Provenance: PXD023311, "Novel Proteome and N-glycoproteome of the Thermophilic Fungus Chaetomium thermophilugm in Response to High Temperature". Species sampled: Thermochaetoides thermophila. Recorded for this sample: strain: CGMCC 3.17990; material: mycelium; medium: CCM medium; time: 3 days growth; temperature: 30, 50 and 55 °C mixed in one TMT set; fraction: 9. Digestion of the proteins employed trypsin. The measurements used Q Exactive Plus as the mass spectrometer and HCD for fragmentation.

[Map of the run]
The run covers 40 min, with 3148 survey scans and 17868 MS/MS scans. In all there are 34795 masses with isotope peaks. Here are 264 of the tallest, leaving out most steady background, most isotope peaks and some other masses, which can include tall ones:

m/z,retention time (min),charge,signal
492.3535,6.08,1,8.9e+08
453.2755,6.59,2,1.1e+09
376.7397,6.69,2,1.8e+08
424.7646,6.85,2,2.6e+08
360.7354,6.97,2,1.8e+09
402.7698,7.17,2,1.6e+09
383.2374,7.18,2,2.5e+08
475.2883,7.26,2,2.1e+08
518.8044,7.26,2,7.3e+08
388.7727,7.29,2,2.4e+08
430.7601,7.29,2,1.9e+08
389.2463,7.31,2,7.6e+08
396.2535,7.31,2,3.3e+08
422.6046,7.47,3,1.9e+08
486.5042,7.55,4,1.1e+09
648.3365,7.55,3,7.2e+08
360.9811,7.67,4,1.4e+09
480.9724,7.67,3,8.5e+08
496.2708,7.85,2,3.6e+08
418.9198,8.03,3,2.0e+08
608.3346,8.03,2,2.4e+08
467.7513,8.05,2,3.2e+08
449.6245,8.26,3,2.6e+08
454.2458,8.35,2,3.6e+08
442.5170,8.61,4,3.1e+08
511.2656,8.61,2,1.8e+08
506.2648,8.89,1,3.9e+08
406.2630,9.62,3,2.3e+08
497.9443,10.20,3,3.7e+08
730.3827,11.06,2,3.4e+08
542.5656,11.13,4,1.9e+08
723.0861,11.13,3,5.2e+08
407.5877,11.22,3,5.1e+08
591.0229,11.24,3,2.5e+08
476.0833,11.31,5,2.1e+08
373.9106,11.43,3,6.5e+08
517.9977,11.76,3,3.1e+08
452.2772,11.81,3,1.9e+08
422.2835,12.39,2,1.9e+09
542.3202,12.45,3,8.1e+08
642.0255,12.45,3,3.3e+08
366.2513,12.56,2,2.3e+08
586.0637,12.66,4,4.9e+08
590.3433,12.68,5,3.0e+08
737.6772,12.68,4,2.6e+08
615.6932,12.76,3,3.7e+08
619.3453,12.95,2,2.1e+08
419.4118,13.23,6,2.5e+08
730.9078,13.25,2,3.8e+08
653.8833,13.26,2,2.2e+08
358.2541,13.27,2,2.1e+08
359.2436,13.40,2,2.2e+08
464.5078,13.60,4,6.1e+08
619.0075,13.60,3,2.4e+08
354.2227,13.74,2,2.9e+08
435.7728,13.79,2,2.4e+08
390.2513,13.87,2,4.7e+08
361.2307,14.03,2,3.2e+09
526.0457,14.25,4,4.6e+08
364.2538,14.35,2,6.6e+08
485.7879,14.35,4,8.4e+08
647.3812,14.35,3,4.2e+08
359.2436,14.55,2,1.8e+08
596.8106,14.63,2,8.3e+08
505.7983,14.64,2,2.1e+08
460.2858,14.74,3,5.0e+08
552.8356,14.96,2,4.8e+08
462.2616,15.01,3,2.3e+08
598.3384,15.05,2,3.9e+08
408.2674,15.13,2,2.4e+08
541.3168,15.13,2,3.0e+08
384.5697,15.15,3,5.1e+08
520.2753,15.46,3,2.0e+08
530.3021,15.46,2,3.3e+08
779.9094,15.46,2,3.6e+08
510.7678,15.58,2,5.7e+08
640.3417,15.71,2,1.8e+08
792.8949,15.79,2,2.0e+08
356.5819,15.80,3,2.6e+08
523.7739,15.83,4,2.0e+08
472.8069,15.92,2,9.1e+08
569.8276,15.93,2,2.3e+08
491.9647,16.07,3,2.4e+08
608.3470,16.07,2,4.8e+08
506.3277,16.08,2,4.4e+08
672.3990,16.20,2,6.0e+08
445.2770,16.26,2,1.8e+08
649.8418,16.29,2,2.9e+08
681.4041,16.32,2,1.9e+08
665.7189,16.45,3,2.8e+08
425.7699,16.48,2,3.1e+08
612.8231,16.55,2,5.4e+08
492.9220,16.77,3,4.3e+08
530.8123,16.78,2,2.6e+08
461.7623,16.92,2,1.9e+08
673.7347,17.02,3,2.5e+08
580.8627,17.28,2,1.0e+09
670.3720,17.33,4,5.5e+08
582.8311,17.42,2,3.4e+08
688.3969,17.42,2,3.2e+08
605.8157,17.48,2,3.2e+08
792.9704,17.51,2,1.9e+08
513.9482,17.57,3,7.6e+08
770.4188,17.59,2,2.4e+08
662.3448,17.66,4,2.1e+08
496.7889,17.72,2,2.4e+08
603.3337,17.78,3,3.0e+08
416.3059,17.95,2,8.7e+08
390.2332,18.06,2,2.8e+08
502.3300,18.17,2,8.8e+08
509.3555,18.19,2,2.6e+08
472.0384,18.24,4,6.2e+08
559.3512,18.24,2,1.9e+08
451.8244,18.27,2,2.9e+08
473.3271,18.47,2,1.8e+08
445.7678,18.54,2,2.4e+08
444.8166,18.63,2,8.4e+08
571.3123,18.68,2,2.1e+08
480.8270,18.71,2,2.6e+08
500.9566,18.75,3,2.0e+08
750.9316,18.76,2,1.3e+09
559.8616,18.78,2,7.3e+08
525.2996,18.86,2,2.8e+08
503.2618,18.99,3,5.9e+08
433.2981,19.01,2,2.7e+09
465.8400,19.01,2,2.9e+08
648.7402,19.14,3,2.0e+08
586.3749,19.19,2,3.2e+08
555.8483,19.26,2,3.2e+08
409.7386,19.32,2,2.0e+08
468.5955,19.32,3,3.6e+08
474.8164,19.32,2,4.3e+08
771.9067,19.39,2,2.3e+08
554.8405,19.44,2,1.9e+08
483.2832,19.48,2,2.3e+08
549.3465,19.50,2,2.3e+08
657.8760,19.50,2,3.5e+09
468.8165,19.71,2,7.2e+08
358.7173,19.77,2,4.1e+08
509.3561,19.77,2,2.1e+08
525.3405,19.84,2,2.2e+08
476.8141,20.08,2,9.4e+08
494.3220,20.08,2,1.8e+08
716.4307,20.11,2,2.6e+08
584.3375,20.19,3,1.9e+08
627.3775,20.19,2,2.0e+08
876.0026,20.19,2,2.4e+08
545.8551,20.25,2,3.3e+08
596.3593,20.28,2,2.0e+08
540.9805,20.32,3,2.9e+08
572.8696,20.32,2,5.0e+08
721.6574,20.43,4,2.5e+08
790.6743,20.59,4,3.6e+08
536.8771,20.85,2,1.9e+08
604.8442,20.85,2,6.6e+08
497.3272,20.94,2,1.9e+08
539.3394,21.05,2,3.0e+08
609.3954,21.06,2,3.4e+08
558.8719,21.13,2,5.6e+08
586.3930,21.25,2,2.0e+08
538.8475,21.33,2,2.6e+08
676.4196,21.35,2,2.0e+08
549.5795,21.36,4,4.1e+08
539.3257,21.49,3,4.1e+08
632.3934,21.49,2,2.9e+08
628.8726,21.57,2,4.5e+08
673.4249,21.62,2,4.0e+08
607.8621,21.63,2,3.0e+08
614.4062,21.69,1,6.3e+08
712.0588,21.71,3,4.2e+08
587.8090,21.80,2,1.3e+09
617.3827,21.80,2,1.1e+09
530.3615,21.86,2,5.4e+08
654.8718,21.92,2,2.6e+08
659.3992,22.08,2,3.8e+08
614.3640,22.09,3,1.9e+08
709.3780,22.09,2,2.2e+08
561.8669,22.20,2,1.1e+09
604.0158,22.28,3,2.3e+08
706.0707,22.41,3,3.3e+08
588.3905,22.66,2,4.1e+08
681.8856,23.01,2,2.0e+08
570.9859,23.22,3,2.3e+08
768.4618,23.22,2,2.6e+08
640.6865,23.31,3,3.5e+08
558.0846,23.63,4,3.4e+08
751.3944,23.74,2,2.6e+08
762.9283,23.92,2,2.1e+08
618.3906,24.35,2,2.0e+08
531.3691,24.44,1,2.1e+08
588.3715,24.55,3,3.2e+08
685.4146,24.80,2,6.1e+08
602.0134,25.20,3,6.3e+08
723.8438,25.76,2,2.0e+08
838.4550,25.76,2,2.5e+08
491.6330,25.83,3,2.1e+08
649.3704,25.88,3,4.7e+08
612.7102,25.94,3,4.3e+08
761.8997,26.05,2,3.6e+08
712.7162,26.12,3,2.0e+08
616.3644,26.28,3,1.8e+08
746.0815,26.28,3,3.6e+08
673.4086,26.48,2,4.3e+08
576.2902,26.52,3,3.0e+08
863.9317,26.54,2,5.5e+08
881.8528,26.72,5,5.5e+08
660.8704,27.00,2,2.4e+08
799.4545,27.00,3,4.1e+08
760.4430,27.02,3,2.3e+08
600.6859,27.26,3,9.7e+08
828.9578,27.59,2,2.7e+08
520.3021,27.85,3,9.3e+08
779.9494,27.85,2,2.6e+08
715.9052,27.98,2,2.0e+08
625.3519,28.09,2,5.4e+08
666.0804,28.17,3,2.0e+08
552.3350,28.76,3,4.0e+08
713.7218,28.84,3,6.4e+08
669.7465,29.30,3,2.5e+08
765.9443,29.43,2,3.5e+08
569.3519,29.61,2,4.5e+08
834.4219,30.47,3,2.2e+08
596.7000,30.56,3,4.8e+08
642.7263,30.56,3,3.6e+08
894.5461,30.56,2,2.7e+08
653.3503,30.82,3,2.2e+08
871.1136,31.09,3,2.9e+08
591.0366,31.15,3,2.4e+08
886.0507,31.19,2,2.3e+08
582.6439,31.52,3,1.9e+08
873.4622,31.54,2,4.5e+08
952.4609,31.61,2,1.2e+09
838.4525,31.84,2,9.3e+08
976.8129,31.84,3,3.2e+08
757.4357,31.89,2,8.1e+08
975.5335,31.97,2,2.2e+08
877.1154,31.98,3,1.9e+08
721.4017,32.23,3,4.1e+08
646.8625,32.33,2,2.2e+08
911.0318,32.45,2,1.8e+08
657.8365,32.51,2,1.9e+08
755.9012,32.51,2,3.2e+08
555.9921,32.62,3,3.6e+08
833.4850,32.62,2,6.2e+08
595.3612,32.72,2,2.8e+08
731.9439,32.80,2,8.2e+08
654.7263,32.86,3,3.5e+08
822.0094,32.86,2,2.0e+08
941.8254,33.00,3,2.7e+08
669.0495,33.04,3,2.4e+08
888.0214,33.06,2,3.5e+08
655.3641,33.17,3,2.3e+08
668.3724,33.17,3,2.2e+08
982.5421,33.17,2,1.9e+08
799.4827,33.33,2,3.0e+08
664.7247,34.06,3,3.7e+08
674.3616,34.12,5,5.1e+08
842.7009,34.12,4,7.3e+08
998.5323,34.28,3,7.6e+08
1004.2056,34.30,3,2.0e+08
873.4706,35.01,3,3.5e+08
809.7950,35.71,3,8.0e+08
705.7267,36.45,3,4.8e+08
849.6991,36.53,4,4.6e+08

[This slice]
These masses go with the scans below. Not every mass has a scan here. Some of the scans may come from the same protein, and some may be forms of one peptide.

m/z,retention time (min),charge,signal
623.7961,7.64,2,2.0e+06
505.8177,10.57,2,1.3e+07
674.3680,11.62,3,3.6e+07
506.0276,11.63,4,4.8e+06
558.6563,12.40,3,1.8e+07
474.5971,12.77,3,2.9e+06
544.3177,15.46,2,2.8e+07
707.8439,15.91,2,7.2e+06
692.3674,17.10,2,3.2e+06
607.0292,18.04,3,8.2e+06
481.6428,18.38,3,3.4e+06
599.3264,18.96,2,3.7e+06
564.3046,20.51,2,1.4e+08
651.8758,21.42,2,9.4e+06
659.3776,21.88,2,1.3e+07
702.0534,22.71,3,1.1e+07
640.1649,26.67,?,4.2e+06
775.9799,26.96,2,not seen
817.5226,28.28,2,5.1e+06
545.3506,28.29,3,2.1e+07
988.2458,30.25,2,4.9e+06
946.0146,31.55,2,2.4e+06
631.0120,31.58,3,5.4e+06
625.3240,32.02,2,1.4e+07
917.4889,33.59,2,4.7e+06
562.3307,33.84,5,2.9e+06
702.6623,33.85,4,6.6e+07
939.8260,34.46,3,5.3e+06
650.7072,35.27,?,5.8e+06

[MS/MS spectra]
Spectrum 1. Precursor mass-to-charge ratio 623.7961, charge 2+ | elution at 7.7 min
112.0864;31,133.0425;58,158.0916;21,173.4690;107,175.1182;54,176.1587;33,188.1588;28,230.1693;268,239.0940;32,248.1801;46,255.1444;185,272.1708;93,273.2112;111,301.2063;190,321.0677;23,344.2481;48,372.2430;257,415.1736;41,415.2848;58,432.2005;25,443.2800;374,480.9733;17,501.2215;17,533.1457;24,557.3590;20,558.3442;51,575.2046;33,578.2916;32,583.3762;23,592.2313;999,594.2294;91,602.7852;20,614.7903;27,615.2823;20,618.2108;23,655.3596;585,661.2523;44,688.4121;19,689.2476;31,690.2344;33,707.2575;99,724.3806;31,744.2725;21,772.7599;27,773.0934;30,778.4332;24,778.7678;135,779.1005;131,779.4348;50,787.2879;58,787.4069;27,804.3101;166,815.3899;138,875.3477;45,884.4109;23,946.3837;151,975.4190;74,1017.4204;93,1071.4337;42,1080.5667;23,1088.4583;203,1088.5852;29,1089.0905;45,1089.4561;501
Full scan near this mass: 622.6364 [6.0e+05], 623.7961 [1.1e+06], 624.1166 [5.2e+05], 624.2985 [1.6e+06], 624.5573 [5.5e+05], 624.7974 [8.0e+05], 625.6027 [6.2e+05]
Best match: [+229.1629]-AAAPN[+0.9840]C[+57.0215]C[+57.0215]PR [very high]
Protein: Putative heat shock protein (CTHT_0021290, G0S8C8, Chaetomium thermophilum)
Assignments: {"y4": 592.2313, "b5": 655.3596, "b3": 443.2800, "intact tag": 230.1693, "b2": 372.2430, "b1": 301.2063, "y2-NH3": 255.1444, "y6": 804.3101, "y8": 946.3837, "b6": 815.3899, "a1": 273.2112, "y5": 707.2575, "y2": 272.1708, "b7": 975.4190, "immonium C(cam)": 133.0425, "a3": 415.2848, "y6-NH3": 787.2879, "y1": 175.1182, "a2": 344.2481, "y7": 875.3477, "y3-NH3": 415.1736, "y5-NH3": 690.2344, "y4-NH3": 575.2046, "immonium R-NH3": 112.0864, "parent-H2O(2+)": 614.7903, "y3": 432.2005, "internal PN[+0.9840]C[+57.0215]C[+57.0215]": 533.1457, "internal C[+57.0215]C[+57.0215]": 321.0677, "y1-NH3": 158.0916, "parent-NH3(2+)": 615.2823}

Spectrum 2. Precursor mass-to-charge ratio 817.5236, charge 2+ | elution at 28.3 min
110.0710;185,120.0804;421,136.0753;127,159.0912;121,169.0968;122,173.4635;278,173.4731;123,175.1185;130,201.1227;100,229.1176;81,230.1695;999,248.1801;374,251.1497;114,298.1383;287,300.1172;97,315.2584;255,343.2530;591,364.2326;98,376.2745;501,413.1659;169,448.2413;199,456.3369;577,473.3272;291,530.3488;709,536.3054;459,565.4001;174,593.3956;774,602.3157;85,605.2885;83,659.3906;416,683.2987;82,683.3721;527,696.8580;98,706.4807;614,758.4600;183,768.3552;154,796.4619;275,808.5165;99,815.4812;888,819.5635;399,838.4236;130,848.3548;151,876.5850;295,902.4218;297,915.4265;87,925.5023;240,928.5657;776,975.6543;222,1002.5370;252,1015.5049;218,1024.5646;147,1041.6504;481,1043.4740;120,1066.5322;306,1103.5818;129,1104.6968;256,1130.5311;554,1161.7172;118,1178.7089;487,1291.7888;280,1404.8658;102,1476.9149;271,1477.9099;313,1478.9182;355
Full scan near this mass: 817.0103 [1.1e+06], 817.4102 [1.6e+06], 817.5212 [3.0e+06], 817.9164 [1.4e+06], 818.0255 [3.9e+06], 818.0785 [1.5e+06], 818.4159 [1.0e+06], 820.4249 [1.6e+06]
Best match: [+229.1629]-ILHLLGVEGPK[+229.1629] [very high]
Protein: Coatomer subunit gamma (CTHT_0012100, G0S125, Chaetomium thermophilum)
Assignments: {"intact tag": 230.1695, "y6": 815.4812, "y7": 928.5657, "b3": 593.3956, "y3": 530.3488, "b4": 706.4807, "b1": 343.2530, "b2": 456.3369, "y1": 376.2745, "y9": 1178.7089, "y8": 1041.6504, "y4": 659.3906, "b5": 819.5635, "b6": 876.5850, "y2": 473.3272, "y10": 1291.7888, "b8": 1104.6968, "a1": 315.2584, "b7": 975.6543, "immonium H": 110.0710, "y5": 758.4600, "a3": 565.4001, "b9": 1161.7172, "internal LH": 251.1497, "internal VE-CO": 201.1227, "parent-H2O(2+)": 808.5165, "internal LHL": 364.2326, "internal VE": 229.1176}

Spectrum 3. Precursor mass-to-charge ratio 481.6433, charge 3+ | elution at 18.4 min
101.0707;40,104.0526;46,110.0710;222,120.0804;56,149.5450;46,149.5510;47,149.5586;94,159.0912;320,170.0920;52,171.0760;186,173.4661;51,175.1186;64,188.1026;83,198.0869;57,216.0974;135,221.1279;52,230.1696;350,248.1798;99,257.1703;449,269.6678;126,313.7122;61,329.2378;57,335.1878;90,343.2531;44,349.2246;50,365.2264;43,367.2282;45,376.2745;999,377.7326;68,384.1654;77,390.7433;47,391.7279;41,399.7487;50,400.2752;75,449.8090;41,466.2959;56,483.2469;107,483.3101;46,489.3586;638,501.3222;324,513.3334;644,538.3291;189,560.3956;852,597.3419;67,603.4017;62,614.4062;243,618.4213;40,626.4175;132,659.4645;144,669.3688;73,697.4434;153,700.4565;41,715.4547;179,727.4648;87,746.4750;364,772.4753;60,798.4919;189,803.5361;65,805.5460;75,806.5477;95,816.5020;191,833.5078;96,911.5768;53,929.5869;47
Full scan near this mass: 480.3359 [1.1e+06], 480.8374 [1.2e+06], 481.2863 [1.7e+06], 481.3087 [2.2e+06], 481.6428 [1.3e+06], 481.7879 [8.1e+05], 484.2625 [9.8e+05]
Best match: [+229.1629]-VATLTTLHK[+229.1629] isolated at M+1 [very high]
Protein: M protein repeat protein (CTHT_0066770, G0SGL6, Chaetomium thermophilum)
Assignments: {"y1": 376.2745, "y2": 513.3334, "y2(2+)": 257.1703, "intact tag": 230.1696, "b3": 501.3222, "b4": 614.4062, "immonium H": 110.0710, "b6": 816.5020, "b6-H2O": 798.4919, "b5": 715.4547, "b5-H2O": 697.4434, "y3": 626.4175, "y4": 727.4648, "b2": 400.2752, "y3(2+)": 313.7122, "b1": 329.2378, "b7-H2O": 911.5768, "b7": 929.5869, "b3-H2O": 483.3101}

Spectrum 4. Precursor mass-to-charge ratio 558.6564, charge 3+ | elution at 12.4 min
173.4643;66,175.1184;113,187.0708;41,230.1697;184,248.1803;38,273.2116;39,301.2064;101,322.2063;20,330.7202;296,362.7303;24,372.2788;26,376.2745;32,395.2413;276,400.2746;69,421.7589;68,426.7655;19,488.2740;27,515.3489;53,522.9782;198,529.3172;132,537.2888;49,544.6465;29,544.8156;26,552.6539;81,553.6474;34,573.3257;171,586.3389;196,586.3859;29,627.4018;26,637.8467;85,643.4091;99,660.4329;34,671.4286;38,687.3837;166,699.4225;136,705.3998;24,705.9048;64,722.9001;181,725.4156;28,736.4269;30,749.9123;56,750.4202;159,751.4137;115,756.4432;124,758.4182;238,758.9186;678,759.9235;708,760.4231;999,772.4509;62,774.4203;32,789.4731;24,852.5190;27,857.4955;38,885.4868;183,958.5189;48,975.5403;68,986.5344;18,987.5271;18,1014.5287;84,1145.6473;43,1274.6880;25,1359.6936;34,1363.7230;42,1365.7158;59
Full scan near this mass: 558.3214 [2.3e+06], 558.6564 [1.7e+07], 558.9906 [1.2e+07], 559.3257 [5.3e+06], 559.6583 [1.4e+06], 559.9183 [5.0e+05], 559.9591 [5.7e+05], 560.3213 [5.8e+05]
Best match: [+229.1629]-AVEGIGEEGAK[+229.1629]R [very high]
Protein: Phosphotransferase (CTHT_0014980, G0S1V6, Chaetomium thermophilum)
Assignments: {"y4(2+)": 330.7202, "y5(2+)": 395.2413, "b4": 586.3389, "intact tag": 230.1697, "b7": 885.4868, "y9(2+)": 573.3257, "y11(2+)": 687.3837, "b11(2+)": 750.4202, "b5": 699.4225, "b3": 529.3172, "b6": 756.4432, "y1": 175.1184, "b1": 301.2064, "y4-NH3": 643.4091, "y10(2+)": 637.8467, "b8": 1014.5287, "parent-H2O(3+)": 552.6539, "b2": 400.2746, "y7": 975.5403, "y5-NH3": 772.4509, "y2-NH3": 515.3489, "y7-NH3": 958.5189, "y9": 1145.6473, "internal EG": 187.0708, "a1": 273.2116, "a5": 671.4286, "a7": 857.4955, "y4": 660.4329, "y3-NH3": 586.3859, "y7(2+)": 488.2740, "a2": 372.2788, "y8(2+)": 544.8156, "y10": 1274.6880, "y5": 789.4731, "y4-NH3(2+)": 322.2063, "a8": 986.5344}

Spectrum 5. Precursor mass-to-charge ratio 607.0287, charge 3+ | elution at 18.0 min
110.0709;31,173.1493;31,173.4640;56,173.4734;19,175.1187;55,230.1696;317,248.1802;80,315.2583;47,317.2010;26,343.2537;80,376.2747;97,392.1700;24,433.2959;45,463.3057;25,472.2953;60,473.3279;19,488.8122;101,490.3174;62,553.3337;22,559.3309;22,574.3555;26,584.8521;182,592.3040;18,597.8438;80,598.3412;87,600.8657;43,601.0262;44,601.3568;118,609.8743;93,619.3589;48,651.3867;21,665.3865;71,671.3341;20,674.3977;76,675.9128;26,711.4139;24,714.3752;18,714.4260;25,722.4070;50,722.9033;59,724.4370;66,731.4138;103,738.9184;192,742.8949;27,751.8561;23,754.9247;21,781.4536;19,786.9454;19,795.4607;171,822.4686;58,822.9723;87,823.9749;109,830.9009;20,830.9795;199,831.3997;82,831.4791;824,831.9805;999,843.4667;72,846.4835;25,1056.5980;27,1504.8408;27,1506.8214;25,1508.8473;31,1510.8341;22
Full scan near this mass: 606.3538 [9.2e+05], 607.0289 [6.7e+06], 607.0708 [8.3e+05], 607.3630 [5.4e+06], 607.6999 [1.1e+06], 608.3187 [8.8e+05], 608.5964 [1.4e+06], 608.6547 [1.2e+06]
Best match: [+229.1629]-IEELEK[+229.1629]ENK[+229.1629] [very high]
Protein: M protein repeat protein (CTHT_0066770, G0SGL6, Chaetomium thermophilum)
Assignments: {"intact tag": 230.1696, "y8(2+)": 738.9184, "parent-NH3(3+)": 601.3568, "y4(2+)": 488.8122, "y1": 376.2747, "y6(2+)": 609.8743, "b1": 343.2537, "y7(2+)": 674.3977, "b5": 843.4667, "b7(2+)": 665.3865, "y2": 490.3174, "b2": 472.2953, "b8(2+) iso1": 722.9033, "b8(2+)": 722.4070, "y3": 619.3589, "a1": 315.2583, "parent-H2O(3+)": 601.0262, "b6(2+)": 600.8657, "b4": 714.4260, "y5(2+)": 553.3337}

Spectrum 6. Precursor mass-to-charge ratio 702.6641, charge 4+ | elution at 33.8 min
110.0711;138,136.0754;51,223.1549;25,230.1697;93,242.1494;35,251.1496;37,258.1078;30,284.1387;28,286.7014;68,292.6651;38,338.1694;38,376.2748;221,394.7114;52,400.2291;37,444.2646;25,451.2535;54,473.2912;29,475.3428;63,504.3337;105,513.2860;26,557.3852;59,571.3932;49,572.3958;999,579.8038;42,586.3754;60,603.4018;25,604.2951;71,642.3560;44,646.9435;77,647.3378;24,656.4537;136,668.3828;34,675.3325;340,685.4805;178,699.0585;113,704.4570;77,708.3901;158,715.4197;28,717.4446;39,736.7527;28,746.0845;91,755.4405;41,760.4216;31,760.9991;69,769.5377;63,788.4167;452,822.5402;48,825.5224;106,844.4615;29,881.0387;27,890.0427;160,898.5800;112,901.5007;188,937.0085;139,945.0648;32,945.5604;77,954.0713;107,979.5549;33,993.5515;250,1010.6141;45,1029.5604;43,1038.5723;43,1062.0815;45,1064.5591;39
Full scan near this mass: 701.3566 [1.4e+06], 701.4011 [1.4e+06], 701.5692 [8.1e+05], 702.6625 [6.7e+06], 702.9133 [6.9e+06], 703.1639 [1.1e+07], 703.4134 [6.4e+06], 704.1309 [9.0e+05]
Best match: [+229.1629]-DVC[+57.0215]ALLQEEIDK[+229.1629]LHLPVK[+229.1629] [very high]
Protein: Phosphotransferase (CTHT_0014980, G0S1V6, Chaetomium thermophilum)
Assignments: {"y3": 572.3958, "b5": 788.4167, "b4": 675.3325, "b13(2+)": 993.5515, "y1": 376.2748, "b6": 901.5007, "y4": 685.4805, "y11(2+)": 890.0427, "b14(3+)": 708.3901, "b12(2+)": 937.0085, "immonium H": 110.0711, "y12(2+)": 954.0713, "y10(2+)": 825.5224, "intact tag": 230.1697, "b15(3+)": 746.0845, "y7(2+)": 646.9435, "y12-NH3(2+)": 945.5604, "y8(2+)": 704.4570, "b3": 604.2951, "y9(2+)": 760.9991, "y3(2+)": 286.7014, "y2": 475.3428, "internal IDK[+229.1629]": 586.3754, "y5": 822.5402, "b14(2+)": 1062.0815, "y13(2+)": 1010.6141, "b7": 1029.5604, "internal LH": 251.1496, "internal LQ": 242.1494, "y12-H2O(2+)": 945.0648, "a5": 760.4216, "internal QE": 258.1078, "internal DK[+229.1629]": 473.2912, "internal EIDK[+229.1629]": 715.4197, "y11-H2O(2+)": 881.0387, "internal LH-CO": 223.1549, "b2": 444.2646, "a4": 647.3378}

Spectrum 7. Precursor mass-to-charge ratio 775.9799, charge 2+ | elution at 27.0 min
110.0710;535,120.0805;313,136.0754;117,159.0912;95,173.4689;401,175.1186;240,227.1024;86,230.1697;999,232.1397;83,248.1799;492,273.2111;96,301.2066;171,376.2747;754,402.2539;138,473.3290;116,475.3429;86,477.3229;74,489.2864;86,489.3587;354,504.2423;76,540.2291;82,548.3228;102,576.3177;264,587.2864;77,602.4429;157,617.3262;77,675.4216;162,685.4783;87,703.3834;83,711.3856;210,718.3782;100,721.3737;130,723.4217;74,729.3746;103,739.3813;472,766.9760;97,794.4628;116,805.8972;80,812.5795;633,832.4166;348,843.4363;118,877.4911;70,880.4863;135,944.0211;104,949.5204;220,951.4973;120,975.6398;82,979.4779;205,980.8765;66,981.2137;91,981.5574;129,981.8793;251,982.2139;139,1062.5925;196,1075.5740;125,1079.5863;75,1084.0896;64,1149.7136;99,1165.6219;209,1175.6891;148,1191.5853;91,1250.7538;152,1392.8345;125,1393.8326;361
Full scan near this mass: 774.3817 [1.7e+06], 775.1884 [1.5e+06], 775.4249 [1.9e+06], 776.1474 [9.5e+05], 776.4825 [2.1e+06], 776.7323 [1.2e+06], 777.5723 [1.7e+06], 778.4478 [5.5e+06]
Best match: [+229.1629]-ATSSYPLLLK[+229.1629] [very high]
Protein: Hydrolase-like protein (CTHT_0062560, G0SE61, Chaetomium thermophilum)
Assignments: {"intact tag": 230.1697, "y1": 376.2747, "y5": 812.5795, "b5": 739.3813, "y2": 489.3587, "b4": 576.3177, "b7": 949.5204, "a5": 711.3856, "b8": 1062.5925, "b1": 301.2066, "y3": 602.4429, "y9": 1250.7538, "b9": 1175.6891, "b2": 402.2539, "b5-H2O": 721.3737, "immonium Y": 136.0754, "a4": 548.3228, "y8": 1149.7136, "parent-H2O(2+)": 766.9760, "a1": 273.2111, "b3": 489.2864, "y6": 975.6398}

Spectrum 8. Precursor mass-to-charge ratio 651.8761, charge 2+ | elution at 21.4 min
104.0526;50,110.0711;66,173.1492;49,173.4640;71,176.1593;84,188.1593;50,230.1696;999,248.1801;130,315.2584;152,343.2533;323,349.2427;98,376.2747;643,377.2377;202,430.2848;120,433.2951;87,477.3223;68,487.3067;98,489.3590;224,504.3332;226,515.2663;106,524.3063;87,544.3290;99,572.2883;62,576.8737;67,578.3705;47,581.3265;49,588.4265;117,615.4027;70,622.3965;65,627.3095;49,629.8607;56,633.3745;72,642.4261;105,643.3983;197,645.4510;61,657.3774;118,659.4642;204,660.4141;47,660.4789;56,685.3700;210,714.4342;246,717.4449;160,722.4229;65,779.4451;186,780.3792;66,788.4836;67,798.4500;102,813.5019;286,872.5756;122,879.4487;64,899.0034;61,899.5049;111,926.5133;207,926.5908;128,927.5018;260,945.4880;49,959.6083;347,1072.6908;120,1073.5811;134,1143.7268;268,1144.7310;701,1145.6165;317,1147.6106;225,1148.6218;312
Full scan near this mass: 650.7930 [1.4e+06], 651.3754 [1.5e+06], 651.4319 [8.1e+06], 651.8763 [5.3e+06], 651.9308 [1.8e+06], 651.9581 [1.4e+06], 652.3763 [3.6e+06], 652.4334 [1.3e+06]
Best match: [+229.1629]-FFGGSTTK[+229.1629] [very high]
Protein: non-specific serine/threonine protein kinase (CTHT_0007310, G0RYN4, Chaetomium thermophilum)
Assignments: {"intact tag": 230.1696, "y1": 376.2747, "y7": 926.5133, "b1": 377.2377, "y6": 779.4451, "a1": 349.2427, "b2": 524.3063, "y2": 477.3223, "y5": 722.4229, "b3": 581.3265, "y3": 578.3705}
Likely interfering peptide: [+229.1629]-LSGGVAVIK[+229.1629], 2+, precursor 651.43. Ions: b2 430.2848, b3 487.3067, y2 489.3590, b4 544.3290, y3 588.4265, b5 643.3983, y4 659.4642, b6 714.4342, b7 813.5019, y7 872.5756, b8 926.5908, y8 959.6083

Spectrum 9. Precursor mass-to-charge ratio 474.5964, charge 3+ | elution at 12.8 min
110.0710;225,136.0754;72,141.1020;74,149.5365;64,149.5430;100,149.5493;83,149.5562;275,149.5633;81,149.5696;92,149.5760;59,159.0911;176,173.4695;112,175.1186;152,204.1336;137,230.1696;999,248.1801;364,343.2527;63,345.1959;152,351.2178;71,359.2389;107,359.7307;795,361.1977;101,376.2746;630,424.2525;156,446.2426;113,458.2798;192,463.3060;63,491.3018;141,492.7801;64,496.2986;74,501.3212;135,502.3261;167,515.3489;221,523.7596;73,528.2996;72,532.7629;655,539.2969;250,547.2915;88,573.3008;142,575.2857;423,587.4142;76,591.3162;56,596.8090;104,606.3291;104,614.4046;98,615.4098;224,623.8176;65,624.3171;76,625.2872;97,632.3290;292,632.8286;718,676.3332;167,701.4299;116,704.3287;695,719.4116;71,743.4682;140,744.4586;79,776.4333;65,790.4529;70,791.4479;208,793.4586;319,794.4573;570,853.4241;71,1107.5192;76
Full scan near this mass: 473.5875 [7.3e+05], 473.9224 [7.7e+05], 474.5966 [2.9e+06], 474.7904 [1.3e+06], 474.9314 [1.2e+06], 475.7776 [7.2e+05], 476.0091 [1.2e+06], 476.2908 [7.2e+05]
Best match: [+229.1629]-DTEEWRK[+229.1629] [moderate]
Protein: CRAL-TRIO domain-containing protein (CTHT_0037480, G0S7Y8, Chaetomium thermophilum), if the peptide is right
Assignments: {"intact tag": 230.1696, "y3(2+)": 359.7307, "b4": 704.3287, "y1": 376.2746, "b3": 575.2857, "y6(2+)": 539.2969, "y2-NH3": 515.3489, "immonium W": 159.0911, "a4": 676.3332, "y4(2+)": 424.2525, "b1": 345.1959, "y3-NH3": 701.4299, "b2": 446.2426, "a3": 547.2915, "b6(2+)": 523.7596, "y3-NH3(2+)": 351.2178}

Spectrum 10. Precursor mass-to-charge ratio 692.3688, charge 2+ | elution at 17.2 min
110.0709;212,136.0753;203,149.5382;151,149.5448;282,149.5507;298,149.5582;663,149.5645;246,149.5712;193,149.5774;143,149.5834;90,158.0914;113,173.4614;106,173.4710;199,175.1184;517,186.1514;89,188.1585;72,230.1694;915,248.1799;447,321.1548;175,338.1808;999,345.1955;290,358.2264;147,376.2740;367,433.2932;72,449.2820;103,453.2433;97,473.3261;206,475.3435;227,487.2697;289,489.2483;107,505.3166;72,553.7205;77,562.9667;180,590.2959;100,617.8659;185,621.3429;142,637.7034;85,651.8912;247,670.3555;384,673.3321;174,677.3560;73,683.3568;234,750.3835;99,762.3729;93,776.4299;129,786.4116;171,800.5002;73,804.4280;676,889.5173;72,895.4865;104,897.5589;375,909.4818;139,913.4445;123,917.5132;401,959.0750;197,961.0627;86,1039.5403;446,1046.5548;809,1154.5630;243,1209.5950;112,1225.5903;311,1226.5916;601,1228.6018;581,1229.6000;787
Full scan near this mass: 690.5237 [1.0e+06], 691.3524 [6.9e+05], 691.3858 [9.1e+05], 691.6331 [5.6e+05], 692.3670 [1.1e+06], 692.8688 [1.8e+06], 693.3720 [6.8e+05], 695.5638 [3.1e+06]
Best match: [+229.1629]-DGSTTIIEYR [very high]
Protein: Eukaryotic translation initiation factor 3 subunit G (TIF35, G0S5V8, Chaetomium thermophilum)
Assignments: {"y2": 338.1808, "intact tag": 230.1694, "b8": 1046.5548, "b6": 804.4280, "y1": 175.1184, "y9": 1039.5403, "b7": 917.5132, "b1": 345.1955, "parent-H2O(2+)": 683.3568, "immonium Y": 136.0753, "y2-NH3": 321.1548, "b5-H2O": 673.3321, "b6-H2O": 786.4116, "y6-H2O": 776.4299, "y1-NH3": 158.0914, "b3": 489.2483, "y7": 895.4865, "b4": 590.2959, "a7": 889.5173}

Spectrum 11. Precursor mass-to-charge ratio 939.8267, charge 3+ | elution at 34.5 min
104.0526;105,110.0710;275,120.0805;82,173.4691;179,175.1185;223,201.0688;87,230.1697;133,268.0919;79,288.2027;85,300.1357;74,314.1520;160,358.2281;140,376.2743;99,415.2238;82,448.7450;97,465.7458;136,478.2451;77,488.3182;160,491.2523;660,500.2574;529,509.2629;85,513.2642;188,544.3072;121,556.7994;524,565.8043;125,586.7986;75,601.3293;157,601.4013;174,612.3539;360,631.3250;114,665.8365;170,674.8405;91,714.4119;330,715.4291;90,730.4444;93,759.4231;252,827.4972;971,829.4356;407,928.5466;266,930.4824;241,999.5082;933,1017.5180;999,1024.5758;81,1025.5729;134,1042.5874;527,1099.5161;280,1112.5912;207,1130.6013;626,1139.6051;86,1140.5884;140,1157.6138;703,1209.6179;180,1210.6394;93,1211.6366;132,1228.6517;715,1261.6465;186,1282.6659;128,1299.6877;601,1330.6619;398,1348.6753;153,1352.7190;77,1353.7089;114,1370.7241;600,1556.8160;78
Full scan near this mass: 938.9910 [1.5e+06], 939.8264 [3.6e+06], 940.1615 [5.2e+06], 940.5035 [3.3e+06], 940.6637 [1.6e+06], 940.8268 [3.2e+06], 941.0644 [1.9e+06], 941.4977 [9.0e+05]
Best match: [+229.1629]-QWGLDTSIMSVAAADNTPELSILR [very high]
Protein: Phosphotransferase (CTHT_0014980, G0S1V6, Chaetomium thermophilum)
Assignments: {"b7": 1017.5180, "y7": 827.4972, "b7-H2O": 999.5082, "y11": 1228.6517, "y10": 1157.6138, "b8": 1130.6013, "y12": 1299.6877, "y13": 1370.7241, "y9": 1042.5874, "b5": 829.4356, "b10-H2O": 1330.6619, "b4": 714.4119, "y8": 928.5466, "b6": 930.4824, "y1": 175.1185, "b8-H2O": 1112.5912, "b9": 1261.6465, "y5": 601.4013, "y4": 488.3182, "b3": 601.3293, "b10": 1348.6753, "y10-NH3": 1140.5884, "b1": 358.2281, "intact tag": 230.1697, "y11-H2O iso1": 1211.6366, "y12-NH3": 1282.6659, "b2": 544.3072, "y13-NH3": 1353.7089, "immonium M": 104.0526, "y11-H2O": 1210.6394, "y6": 730.4444, "y10-H2O": 1139.6051, "y2": 288.2027, "y9-H2O": 1024.5758, "y15": 1556.8160, "y13-H2O": 1352.7190}

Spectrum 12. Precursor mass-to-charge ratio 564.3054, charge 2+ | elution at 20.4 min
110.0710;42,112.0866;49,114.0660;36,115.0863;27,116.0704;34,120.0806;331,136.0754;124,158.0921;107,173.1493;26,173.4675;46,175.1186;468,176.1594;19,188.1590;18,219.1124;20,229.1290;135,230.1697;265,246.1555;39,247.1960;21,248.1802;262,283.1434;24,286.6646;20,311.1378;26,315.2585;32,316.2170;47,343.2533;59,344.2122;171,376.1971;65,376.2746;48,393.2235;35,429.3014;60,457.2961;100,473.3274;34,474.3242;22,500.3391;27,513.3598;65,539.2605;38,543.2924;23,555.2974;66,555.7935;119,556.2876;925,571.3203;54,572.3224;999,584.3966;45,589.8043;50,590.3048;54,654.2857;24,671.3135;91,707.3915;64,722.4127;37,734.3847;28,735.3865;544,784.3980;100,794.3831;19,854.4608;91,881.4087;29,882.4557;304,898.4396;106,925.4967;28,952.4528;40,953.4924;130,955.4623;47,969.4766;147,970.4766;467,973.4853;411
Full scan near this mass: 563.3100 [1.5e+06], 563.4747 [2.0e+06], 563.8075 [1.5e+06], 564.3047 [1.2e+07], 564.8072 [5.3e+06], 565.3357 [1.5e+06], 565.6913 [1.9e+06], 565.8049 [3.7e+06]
Best match: [+229.1629]-NIDYFAR [very high]
Protein: Aspartate aminotransferase (CTHT_0031520, G0S4M3, Chaetomium thermophilum)
Assignments: {"b3": 572.3224, "y4": 556.2876, "b4": 735.3865, "y1": 175.1186, "immonium F": 120.0806, "b5": 882.4557, "intact tag": 230.1697, "b1": 344.2122, "y2-NH3": 229.1290, "b6": 953.4924, "immonium Y": 136.0754, "parent-NH3(2+)": 555.7935, "y1-NH3": 158.0921, "b2": 457.2961, "y6": 784.3980, "y5": 671.3135, "a5": 854.4608, "parent-H2O(2+)": 555.2974, "y3-NH3": 376.1971, "a4": 707.3915, "a2": 429.3014, "immonium R-NH3": 112.0866, "a1": 316.2170, "y2": 246.1555, "y4-NH3": 539.2605, "y3": 393.2235, "a6": 925.4967, "internal YF": 311.1378, "internal YF-CO": 283.1434, "y5-NH3": 654.2857, "internal FA": 219.1124}

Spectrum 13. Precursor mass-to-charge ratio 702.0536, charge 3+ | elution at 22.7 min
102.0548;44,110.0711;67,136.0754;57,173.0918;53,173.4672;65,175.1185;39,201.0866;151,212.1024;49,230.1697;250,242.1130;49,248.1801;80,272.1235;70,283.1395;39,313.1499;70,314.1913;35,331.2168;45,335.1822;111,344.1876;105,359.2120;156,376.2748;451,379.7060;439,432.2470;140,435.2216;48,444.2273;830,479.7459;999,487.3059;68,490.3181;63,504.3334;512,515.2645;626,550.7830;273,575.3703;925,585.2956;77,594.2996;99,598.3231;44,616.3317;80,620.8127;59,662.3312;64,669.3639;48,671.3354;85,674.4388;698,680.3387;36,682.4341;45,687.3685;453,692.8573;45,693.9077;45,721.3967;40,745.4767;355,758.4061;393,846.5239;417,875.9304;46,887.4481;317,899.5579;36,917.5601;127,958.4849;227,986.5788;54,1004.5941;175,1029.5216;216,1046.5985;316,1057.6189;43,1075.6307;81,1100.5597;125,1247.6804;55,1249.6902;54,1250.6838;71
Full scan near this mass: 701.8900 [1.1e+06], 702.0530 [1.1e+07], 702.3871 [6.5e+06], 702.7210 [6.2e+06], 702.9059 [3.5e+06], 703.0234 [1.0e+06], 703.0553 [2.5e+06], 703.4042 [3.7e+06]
Best match: [+229.1629]-MAPSAAEAAASATAVAQK[+229.1629] [very high]
Protein: Coatomer subunit gamma (CTHT_0012100, G0S125, Chaetomium thermophilum)
Assignments: {"y3": 575.3703, "y4": 674.4388, "y2": 504.3334, "b5": 687.3685, "y1": 376.2748, "y6": 846.5239, "b6": 758.4061, "y5": 745.4767, "b7": 887.4481, "intact tag": 230.1697, "b8": 958.4849, "b9": 1029.5216, "y8": 1004.5941, "internal AE": 201.0866, "b2": 432.2470, "y7": 917.5601, "b10": 1100.5597, "y9": 1075.6307, "b4": 616.3317, "internal AAE": 272.1235, "y2-NH3": 487.3059, "y8-H2O": 986.5788, "internal AT": 173.0918, "b5-H2O": 669.3639, "b4-H2O": 598.3231, "immonium E": 102.0548, "y9-H2O": 1057.6189, "y7-H2O": 899.5579}

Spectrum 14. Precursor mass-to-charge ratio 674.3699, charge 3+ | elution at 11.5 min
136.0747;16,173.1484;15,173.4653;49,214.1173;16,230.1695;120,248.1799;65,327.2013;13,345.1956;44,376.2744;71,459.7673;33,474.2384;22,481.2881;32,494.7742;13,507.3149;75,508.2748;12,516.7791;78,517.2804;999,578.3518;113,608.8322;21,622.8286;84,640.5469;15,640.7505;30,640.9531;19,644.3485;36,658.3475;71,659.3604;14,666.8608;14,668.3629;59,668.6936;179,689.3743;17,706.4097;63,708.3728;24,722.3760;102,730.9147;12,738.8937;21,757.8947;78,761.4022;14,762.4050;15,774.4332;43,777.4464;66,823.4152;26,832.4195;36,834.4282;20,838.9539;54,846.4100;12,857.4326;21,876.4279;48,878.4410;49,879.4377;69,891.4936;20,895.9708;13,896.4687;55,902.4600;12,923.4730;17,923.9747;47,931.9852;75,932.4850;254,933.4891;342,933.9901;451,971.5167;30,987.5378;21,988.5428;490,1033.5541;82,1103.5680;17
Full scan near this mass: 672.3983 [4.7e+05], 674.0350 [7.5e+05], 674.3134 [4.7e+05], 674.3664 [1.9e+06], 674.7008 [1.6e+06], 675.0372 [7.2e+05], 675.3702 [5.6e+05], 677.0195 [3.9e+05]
Best match: [+229.1629]-DESK[+229.1629]DPNAQAMK[+229.1629] [very high]
Protein: Eukaryotic translation initiation factor 3 subunit G (TIF35, G0S5V8, Chaetomium thermophilum)
Assignments: {"b5(2+)": 517.2804, "y7": 988.5428, "parent-NH3(3+)": 668.6936, "intact tag": 230.1695, "y3": 578.3518, "b9(2+)": 722.3760, "b7(2+)": 622.8286, "b5": 1033.5541, "b10(2+)": 757.8947, "y2": 507.3149, "b8(2+)": 658.3475, "y1": 376.2744, "y5": 777.4464, "y4": 706.4097, "parent-H2O(3+)": 668.3629, "y11(2+)": 838.9539, "b1": 345.1956, "y10(2+)": 774.4332, "b4(2+)": 459.7673, "y7-NH3": 971.5167, "b11(2+)": 823.4152, "b2": 474.2384, "y6": 891.4936, "y8": 1103.5680, "y7(2+)": 494.7742, "b5-H2O(2+)": 508.2748, "y9(2+)": 730.9147}

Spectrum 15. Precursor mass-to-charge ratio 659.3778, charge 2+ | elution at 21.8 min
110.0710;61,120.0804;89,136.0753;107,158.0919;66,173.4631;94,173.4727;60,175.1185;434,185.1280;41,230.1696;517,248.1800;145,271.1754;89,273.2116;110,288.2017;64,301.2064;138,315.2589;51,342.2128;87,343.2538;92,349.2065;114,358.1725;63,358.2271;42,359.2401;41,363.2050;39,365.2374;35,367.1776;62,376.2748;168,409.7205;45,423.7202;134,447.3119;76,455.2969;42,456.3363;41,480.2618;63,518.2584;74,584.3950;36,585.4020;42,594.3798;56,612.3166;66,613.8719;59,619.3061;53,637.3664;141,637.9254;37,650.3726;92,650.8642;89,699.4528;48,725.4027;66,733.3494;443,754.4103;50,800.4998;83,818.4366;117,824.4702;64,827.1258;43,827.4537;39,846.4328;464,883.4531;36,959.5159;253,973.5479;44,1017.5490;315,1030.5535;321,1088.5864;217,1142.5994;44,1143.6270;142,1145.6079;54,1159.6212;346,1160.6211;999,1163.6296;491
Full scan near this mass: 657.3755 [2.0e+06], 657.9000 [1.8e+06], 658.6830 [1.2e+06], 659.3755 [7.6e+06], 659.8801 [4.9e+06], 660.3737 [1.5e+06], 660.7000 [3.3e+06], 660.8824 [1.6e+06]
Best match: [+229.1629]-AGC[+57.0215]TNILALR [very high]
Protein: Methylenetetrahydrofolate reductase-like protein (CTHT_0033700, G0S5U9, Chaetomium thermophilum)
Assignments: {"intact tag": 230.1696, "b6": 846.4328, "b5": 733.3494, "y1": 175.1185, "b8": 1030.5535, "y9": 1017.5490, "b7": 959.5159, "b9": 1143.6270, "b1": 301.2064, "a6": 818.4366, "a1": 273.2116, "parent-H2O(2+)": 650.3726, "parent-NH3(2+)": 650.8642, "y2-NH3": 271.1754, "y3-NH3": 342.2128, "y7": 800.4998, "b3": 518.2584, "y1-NH3": 158.0919, "y2": 288.2017, "b4": 619.3061, "y6": 699.4528, "y5": 585.4020, "y4-NH3": 455.2969, "b2": 358.2271, "y3": 359.2401, "internal LA": 185.1280}

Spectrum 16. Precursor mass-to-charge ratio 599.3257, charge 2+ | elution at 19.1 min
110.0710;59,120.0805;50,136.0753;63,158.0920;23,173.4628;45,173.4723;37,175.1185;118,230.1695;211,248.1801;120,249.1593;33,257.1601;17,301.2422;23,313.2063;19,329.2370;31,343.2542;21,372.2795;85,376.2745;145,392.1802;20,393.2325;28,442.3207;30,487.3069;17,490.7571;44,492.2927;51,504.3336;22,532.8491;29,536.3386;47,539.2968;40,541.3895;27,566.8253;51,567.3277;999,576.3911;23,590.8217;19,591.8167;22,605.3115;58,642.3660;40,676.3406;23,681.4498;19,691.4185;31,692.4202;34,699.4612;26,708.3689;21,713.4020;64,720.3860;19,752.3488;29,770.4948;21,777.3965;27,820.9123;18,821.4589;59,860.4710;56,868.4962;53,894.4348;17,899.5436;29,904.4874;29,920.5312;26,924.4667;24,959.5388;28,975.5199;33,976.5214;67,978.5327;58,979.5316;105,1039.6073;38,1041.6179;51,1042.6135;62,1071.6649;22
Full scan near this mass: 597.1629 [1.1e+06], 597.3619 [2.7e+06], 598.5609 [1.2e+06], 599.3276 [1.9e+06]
Best match: [+229.1629]-M[+15.9949]ISEAFVR [high]
Protein: Reductase-like protein (CTHT_0051580, G0SDF3, Chaetomium thermophilum)
Assignments: {"parent-CH4SO(2+)": 567.3277, "intact tag": 230.1695, "y1": 175.1185, "b5-CH4SO": 713.4020, "y7": 821.4589, "b6-CH4SO": 860.4710, "y4": 492.2927, "immonium F": 120.0805, "b4-CH4SO": 642.3660, "b7-CH4SO": 959.5388, "b5": 777.3965, "b6": 924.4667, "y1-NH3": 158.0920, "y6": 708.3689, "parent-NH3(2+)": 590.8217, "y2-NH3": 257.1601}

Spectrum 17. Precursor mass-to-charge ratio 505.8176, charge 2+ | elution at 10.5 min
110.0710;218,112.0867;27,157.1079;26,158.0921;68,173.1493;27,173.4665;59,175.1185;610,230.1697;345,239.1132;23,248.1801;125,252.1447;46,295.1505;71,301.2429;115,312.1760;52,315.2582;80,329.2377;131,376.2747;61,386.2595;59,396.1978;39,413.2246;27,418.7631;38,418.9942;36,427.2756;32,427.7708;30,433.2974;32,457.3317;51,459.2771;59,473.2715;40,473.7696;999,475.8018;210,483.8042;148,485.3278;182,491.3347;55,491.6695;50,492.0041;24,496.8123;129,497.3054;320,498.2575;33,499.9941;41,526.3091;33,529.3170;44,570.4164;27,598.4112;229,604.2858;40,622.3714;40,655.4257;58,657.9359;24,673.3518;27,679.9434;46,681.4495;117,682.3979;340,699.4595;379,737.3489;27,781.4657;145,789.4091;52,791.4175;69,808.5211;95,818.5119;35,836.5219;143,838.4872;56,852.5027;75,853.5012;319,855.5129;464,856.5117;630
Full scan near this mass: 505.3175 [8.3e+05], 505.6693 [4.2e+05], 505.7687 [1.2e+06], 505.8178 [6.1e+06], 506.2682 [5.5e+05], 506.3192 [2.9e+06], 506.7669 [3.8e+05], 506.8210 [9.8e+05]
Best match: [+229.1629]-VGVITHR [very high]
Protein: 40S ribosomal protein S4 (CTHT_0012920, G0S1A6, Chaetomium thermophilum)
Assignments: {"y1": 175.1185, "b5": 699.4595, "intact tag": 230.1697, "y6": 682.3979, "parent-NH3(2+)": 497.3054, "b4": 598.4112, "immonium H": 110.0710, "b3": 485.3278, "b6": 836.5219, "b1": 329.2377, "parent-H2O(2+)": 496.8123, "b5-H2O": 681.4495, "a1": 301.2429, "a6": 808.5211, "y2-NH3": 295.1505, "y1-NH3": 158.0921, "b2": 386.2595, "y2": 312.1760, "a3": 457.3317, "y3-NH3": 396.1978, "b6(2+)": 418.7631, "b6-H2O": 818.5119, "y4": 526.3091, "a4": 570.4164, "y3": 413.2246, "immonium R-NH3": 112.0867, "y1-H2O": 157.1079, "internal TH": 239.1132}

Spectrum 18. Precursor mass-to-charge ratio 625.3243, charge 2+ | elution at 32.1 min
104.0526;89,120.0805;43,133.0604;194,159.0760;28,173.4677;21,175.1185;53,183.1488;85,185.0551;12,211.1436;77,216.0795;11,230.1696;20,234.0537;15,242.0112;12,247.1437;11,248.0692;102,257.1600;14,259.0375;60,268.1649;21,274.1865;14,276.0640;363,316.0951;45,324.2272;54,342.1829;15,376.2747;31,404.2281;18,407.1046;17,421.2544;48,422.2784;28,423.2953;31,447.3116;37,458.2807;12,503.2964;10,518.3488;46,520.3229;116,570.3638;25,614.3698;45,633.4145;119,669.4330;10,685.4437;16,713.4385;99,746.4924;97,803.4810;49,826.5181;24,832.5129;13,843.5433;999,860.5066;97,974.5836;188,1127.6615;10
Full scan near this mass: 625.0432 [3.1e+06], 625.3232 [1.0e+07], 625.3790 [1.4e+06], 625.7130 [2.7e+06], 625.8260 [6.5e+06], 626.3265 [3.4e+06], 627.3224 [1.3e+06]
Best match: DC[+57.0215]MPLIVFVR [very high]
Protein: 40S ribosomal protein S4 (CTHT_0012920, G0S1A6, Chaetomium thermophilum)
Assignments: {"y7": 843.5433, "b2": 276.0640, "y8": 974.5836, "y4": 520.3229, "a2": 248.0692, "y6": 746.4924, "immonium M": 104.0526, "internal PL-CO": 183.1488, "internal PL": 211.1436, "internal PLI": 324.2272, "y1": 175.1185, "y3": 421.2544, "immonium F": 120.0805, "internal PLIV": 423.2953, "y7(2+)": 422.2784, "internal PLIVF": 570.3638, "y7-NH3": 826.5181, "y3-NH3": 404.2281, "b3": 407.1046, "internal MPL": 342.1829, "y2-NH3": 257.1600, "y2": 274.1865, "internal VF": 247.1437, "internal PLIVFV": 669.4330, "y4-NH3": 503.2964}

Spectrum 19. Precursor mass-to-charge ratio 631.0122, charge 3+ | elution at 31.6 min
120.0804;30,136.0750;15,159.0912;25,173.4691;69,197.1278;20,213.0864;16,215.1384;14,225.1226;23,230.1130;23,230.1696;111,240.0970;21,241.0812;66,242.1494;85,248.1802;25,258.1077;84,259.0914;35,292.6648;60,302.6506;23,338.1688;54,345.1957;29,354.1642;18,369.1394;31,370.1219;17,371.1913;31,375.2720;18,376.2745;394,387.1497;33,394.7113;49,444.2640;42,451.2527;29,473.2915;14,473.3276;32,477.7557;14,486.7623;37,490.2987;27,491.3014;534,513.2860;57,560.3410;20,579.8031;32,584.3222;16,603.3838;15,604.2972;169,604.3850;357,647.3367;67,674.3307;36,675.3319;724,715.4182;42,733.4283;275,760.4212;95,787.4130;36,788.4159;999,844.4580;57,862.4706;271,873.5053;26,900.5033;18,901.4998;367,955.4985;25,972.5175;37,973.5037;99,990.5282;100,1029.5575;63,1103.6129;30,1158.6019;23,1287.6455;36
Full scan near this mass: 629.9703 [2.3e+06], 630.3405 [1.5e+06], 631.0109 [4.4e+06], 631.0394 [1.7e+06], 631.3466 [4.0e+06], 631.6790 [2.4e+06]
Relative to scan 6, the neutral mass is about 916.61 Da lighter. Recurring here: scan 6's b2, b3, b4, b5, b6, b7 and y1.
Best match: [+229.1629]-DVC[+57.0215]ALLQEEIDK[+229.1629] [very high]
Protein: Phosphotransferase (CTHT_0014980, G0S1V6, Chaetomium thermophilum)
Assignments: {"b5": 788.4159, "b4": 675.3319, "y2": 491.3014, "y1": 376.2745, "b6": 901.4998, "y3": 604.3850, "y4": 733.4283, "y5": 862.4706, "b3": 604.2972, "intact tag": 230.1696, "y6": 990.5282, "y6-NH3": 973.5037, "a5": 760.4212, "internal LQ": 242.1494, "internal QE": 258.1077, "a4": 647.3367, "internal EE-H2O": 241.0812, "b7": 1029.5575, "y5-H2O": 844.4580, "y4-H2O": 715.4182, "b2": 444.2640, "y6-H2O": 972.5175, "y6-H2O(2+)": 486.7623, "b9": 1287.6455, "internal EE": 259.0914, "internal QEE": 387.1497, "internal QEE-H2O": 369.1394, "internal LQE": 371.1913, "y7": 1103.6129, "b1": 345.1957, "a6": 873.5053, "internal QE-CO": 230.1130, "b8": 1158.6019, "internal QE-H2O": 240.0970, "y2-H2O": 473.2915}

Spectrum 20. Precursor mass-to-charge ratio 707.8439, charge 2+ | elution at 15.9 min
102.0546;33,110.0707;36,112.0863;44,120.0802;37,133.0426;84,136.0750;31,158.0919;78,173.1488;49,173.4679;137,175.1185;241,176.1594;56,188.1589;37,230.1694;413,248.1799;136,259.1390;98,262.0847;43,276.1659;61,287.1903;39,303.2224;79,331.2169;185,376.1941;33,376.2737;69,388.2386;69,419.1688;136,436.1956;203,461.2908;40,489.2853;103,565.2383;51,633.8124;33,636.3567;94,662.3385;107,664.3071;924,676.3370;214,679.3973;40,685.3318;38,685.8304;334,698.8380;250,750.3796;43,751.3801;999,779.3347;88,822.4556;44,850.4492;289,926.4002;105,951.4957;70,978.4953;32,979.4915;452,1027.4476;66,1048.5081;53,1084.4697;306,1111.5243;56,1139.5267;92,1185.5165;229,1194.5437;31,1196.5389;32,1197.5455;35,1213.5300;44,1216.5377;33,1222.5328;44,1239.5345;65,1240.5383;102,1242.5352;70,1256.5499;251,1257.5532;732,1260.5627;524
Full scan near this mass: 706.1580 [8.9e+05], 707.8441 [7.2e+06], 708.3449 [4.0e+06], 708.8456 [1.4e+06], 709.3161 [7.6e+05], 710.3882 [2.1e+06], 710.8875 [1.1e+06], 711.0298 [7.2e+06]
Best match: [+229.1629]-TGTFDVEC[+57.0215]TR [very high]
Protein: non-specific serine/threonine protein kinase (CTHT_0007310, G0RYN4, Chaetomium thermophilum)
Assignments: {"b5": 751.3801, "y5": 664.3071, "b7": 979.4915, "intact tag": 230.1694, "y9": 1084.4697, "b6": 850.4492, "parent-H2O(2+)": 698.8380, "y1": 175.1185, "y3": 436.1956, "b1": 331.2169, "y3-NH3": 419.1688, "y7": 926.4002, "b3": 489.2853, "y2-NH3": 259.1390, "b4": 636.3567, "b8": 1139.5267, "y6": 779.3347, "immonium C(cam)": 133.0426, "a1": 303.2224, "y1-NH3": 158.0919, "a7": 951.4957, "b2": 388.2386, "y8": 1027.4476, "y2": 276.1659, "a8": 1111.5243, "y4": 565.2383, "immonium R-NH3": 112.0863, "a6": 822.4556, "internal C[+57.0215]T": 262.0847, "a3": 461.2908, "immonium F": 120.0802, "immonium E": 102.0546}

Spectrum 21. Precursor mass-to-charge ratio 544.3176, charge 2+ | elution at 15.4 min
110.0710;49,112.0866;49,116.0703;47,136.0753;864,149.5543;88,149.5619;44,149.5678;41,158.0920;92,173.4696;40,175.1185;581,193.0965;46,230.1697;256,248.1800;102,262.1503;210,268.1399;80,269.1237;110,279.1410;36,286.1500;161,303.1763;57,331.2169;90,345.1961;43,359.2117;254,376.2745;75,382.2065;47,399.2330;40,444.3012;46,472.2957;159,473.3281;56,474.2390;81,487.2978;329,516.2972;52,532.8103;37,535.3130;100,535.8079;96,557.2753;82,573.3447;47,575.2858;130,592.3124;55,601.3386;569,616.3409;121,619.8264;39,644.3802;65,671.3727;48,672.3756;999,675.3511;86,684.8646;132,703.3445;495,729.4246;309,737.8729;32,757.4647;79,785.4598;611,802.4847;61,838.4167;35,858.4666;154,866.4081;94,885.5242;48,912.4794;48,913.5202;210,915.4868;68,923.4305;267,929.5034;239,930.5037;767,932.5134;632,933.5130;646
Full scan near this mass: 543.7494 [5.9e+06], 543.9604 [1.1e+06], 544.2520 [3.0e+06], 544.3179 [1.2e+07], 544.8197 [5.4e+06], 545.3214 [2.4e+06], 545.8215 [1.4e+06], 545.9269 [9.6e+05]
Best match: [+229.1629]-EIEALQR [high] / [+229.1629]-ELEALQR [very low]
I/L variants: identical fragment masses.
Protein: M protein repeat protein (CTHT_0066770, G0SGL6, Chaetomium thermophilum)
Assignments (top candidate): {"b4": 672.3756, "b5": 785.4598, "y1": 175.1185, "b3": 601.3386, "y4": 487.2978, "y6": 729.4246, "intact tag": 230.1697, "b1": 359.2117, "b6": 913.5202, "y2-NH3": 286.1500, "b2": 472.2957, "y5": 616.3409, "parent-H2O(2+)": 535.3130, "parent-NH3(2+)": 535.8079, "y1-NH3": 158.0920, "a1": 331.2169, "a5": 757.4647, "a4": 644.3802, "y2": 303.1763, "immonium R-NH3": 112.0866, "a6": 885.5242, "a3": 573.3447, "a2": 444.3012, "y3-NH3": 399.2330}

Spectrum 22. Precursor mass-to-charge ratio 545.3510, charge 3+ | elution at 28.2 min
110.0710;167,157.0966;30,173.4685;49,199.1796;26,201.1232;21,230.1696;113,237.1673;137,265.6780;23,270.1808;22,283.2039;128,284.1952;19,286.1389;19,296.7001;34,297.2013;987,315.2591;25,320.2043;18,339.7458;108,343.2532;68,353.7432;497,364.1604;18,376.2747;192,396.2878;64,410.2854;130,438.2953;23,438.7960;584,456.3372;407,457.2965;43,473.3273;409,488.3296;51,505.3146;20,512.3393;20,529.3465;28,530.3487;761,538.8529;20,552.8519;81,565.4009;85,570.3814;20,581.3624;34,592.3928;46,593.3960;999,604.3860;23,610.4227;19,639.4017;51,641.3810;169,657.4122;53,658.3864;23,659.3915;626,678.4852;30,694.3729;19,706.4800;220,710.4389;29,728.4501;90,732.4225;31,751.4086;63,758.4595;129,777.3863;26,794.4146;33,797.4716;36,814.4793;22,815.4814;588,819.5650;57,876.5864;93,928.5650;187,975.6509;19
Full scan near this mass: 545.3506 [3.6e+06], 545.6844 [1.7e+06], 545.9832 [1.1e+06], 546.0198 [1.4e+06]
Same neutral mass as scan 2, at another charge and at about the same time. Shared peaks include that scan's b7, y1, y2, y3, y4, y5, y6 and y7.
Best match: [+229.1629]-ILHLLGVEGPK[+229.1629] [very high]
Protein: Coatomer subunit gamma (CTHT_0012100, G0S125, Chaetomium thermophilum)
Assignments: {"b3": 593.3960, "b3(2+)": 297.2013, "y3": 530.3487, "y4": 659.3915, "y6": 815.4814, "b6(2+)": 438.7960, "b4(2+)": 353.7432, "y2": 473.3273, "b2": 456.3372, "b4": 706.4800, "y1": 376.2747, "y7": 928.5650, "y4-H2O": 641.3810, "immonium H": 110.0710, "y2(2+)": 237.1673, "b5(2+)": 410.2854, "y5": 758.4595, "intact tag": 230.1696, "b6": 876.5864, "a3": 565.4009, "b8(2+)": 552.8519, "b1": 343.2532, "b5": 819.5650, "b7(2+)": 488.3296, "y6-H2O": 797.4716, "b9(2+)": 581.3624, "a4": 678.4852, "internal GV": 157.0966, "a1": 315.2591, "y3(2+)": 265.6780, "internal LGV": 270.1808, "y3-H2O": 512.3393, "internal LLG": 284.1952, "internal GVE": 286.1389, "b7": 975.6509}

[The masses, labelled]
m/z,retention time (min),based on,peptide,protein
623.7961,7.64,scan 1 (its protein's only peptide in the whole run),[+229.1629]-AAAPN[+0.9840]C[+57.0215]C[+57.0215]PR,Putative heat shock protein (G0S8C8) (rests on one peptide)
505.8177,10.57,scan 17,[+229.1629]-VGVITHR,40S ribosomal protein S4 (G0S1A6)
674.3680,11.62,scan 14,[+229.1629]-DESK[+229.1629]DPNAQAMK[+229.1629],TIF35
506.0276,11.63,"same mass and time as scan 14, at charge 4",[+229.1629]-DESK[+229.1629]DPNAQAMK[+229.1629],TIF35
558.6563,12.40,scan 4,[+229.1629]-AVEGIGEEGAK[+229.1629]R,Phosphotransferase (G0S1V6)
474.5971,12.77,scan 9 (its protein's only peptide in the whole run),[+229.1629]-DTEEWRK[+229.1629] (uncertain),"CRAL-TRIO domain-containing protein (G0S7Y8), if the peptide is right (rests on one peptide)"
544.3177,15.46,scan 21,[+229.1629]-EIEALQR,M protein repeat protein (G0SGL6)
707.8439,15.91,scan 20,[+229.1629]-TGTFDVEC[+57.0215]TR,non-specific serine/threonine protein kinase (G0RYN4)
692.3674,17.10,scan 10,[+229.1629]-DGSTTIIEYR,TIF35
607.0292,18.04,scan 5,[+229.1629]-IEELEK[+229.1629]ENK[+229.1629],M protein repeat protein (G0SGL6)
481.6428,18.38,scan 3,[+229.1629]-VATLTTLHK[+229.1629] isolated at M+1,M protein repeat protein (G0SGL6)
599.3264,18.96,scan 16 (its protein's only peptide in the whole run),[+229.1629]-M[+15.9949]ISEAFVR,Reductase-like protein (G0SDF3) (rests on one peptide)
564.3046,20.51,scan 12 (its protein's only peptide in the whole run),[+229.1629]-NIDYFAR,Aspartate aminotransferase (G0S4M3) (rests on one peptide)
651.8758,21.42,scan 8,[+229.1629]-FFGGSTTK[+229.1629],non-specific serine/threonine protein kinase (G0RYN4)
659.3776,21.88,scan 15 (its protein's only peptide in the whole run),[+229.1629]-AGC[+57.0215]TNILALR,Methylenetetrahydrofolate reductase-like protein (G0S5U9) (rests on one peptide)
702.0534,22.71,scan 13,[+229.1629]-MAPSAAEAAASATAVAQK[+229.1629],Coatomer subunit gamma (G0S125)
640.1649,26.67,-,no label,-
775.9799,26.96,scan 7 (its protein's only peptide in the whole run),[+229.1629]-ATSSYPLLLK[+229.1629],Hydrolase-like protein (G0SE61) (rests on one peptide)
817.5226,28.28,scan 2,[+229.1629]-ILHLLGVEGPK[+229.1629],Coatomer subunit gamma (G0S125)
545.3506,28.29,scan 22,[+229.1629]-ILHLLGVEGPK[+229.1629],Coatomer subunit gamma (G0S125)
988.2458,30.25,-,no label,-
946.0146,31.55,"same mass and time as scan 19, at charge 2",[+229.1629]-DVC[+57.0215]ALLQEEIDK[+229.1629],Phosphotransferase (G0S1V6)
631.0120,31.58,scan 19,[+229.1629]-DVC[+57.0215]ALLQEEIDK[+229.1629],Phosphotransferase (G0S1V6)
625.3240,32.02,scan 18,DC[+57.0215]MPLIVFVR,40S ribosomal protein S4 (G0S1A6)
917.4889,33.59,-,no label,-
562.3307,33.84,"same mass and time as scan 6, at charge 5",[+229.1629]-DVC[+57.0215]ALLQEEIDK[+229.1629]LHLPVK[+229.1629],Phosphotransferase (G0S1V6)
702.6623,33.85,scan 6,[+229.1629]-DVC[+57.0215]ALLQEEIDK[+229.1629]LHLPVK[+229.1629],Phosphotransferase (G0S1V6)
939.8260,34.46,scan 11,[+229.1629]-QWGLDTSIMSVAAADNTPELSILR,Phosphotransferase (G0S1V6)
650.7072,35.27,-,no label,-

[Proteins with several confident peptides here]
- Scans 2, 13 and 22: 2 peptides of Coatomer subunit gamma (CTHT_0012100, G0S125, Chaetomium thermophilum). These scans cover residues 472-482 and 635-652 of its 917 residues.
- Scans 3, 5 and 21: 3 peptides of M protein repeat protein (CTHT_0066770, G0SGL6, Chaetomium thermophilum). These scans cover residues 172-180, 220-226 and 381-389 of its 589 residues.
- Scans 4, 6, 11 and 19: 4 peptides of Phosphotransferase (CTHT_0014980, G0S1V6, Chaetomium thermophilum). These scans cover residues 185-202, 354-377 and 461-472 of its 547 residues.
- Scans 8 and 20: 2 peptides of non-specific serine/threonine protein kinase (CTHT_0007310, G0RYN4, Chaetomium thermophilum). These scans cover residues 398-407 and 700-707 of its 899 residues.
- Scans 10 and 14: 2 peptides of Eukaryotic translation initiation factor 3 subunit G (TIF35, G0S5V8, Chaetomium thermophilum). These scans cover residues 32-41 and 112-123 of its 289 residues.
- Scans 17 and 18: 2 peptides of 40S ribosomal protein S4 (CTHT_0012920, G0S1A6, Chaetomium thermophilum). These scans cover residues 40-49 and 192-198 of its 264 residues.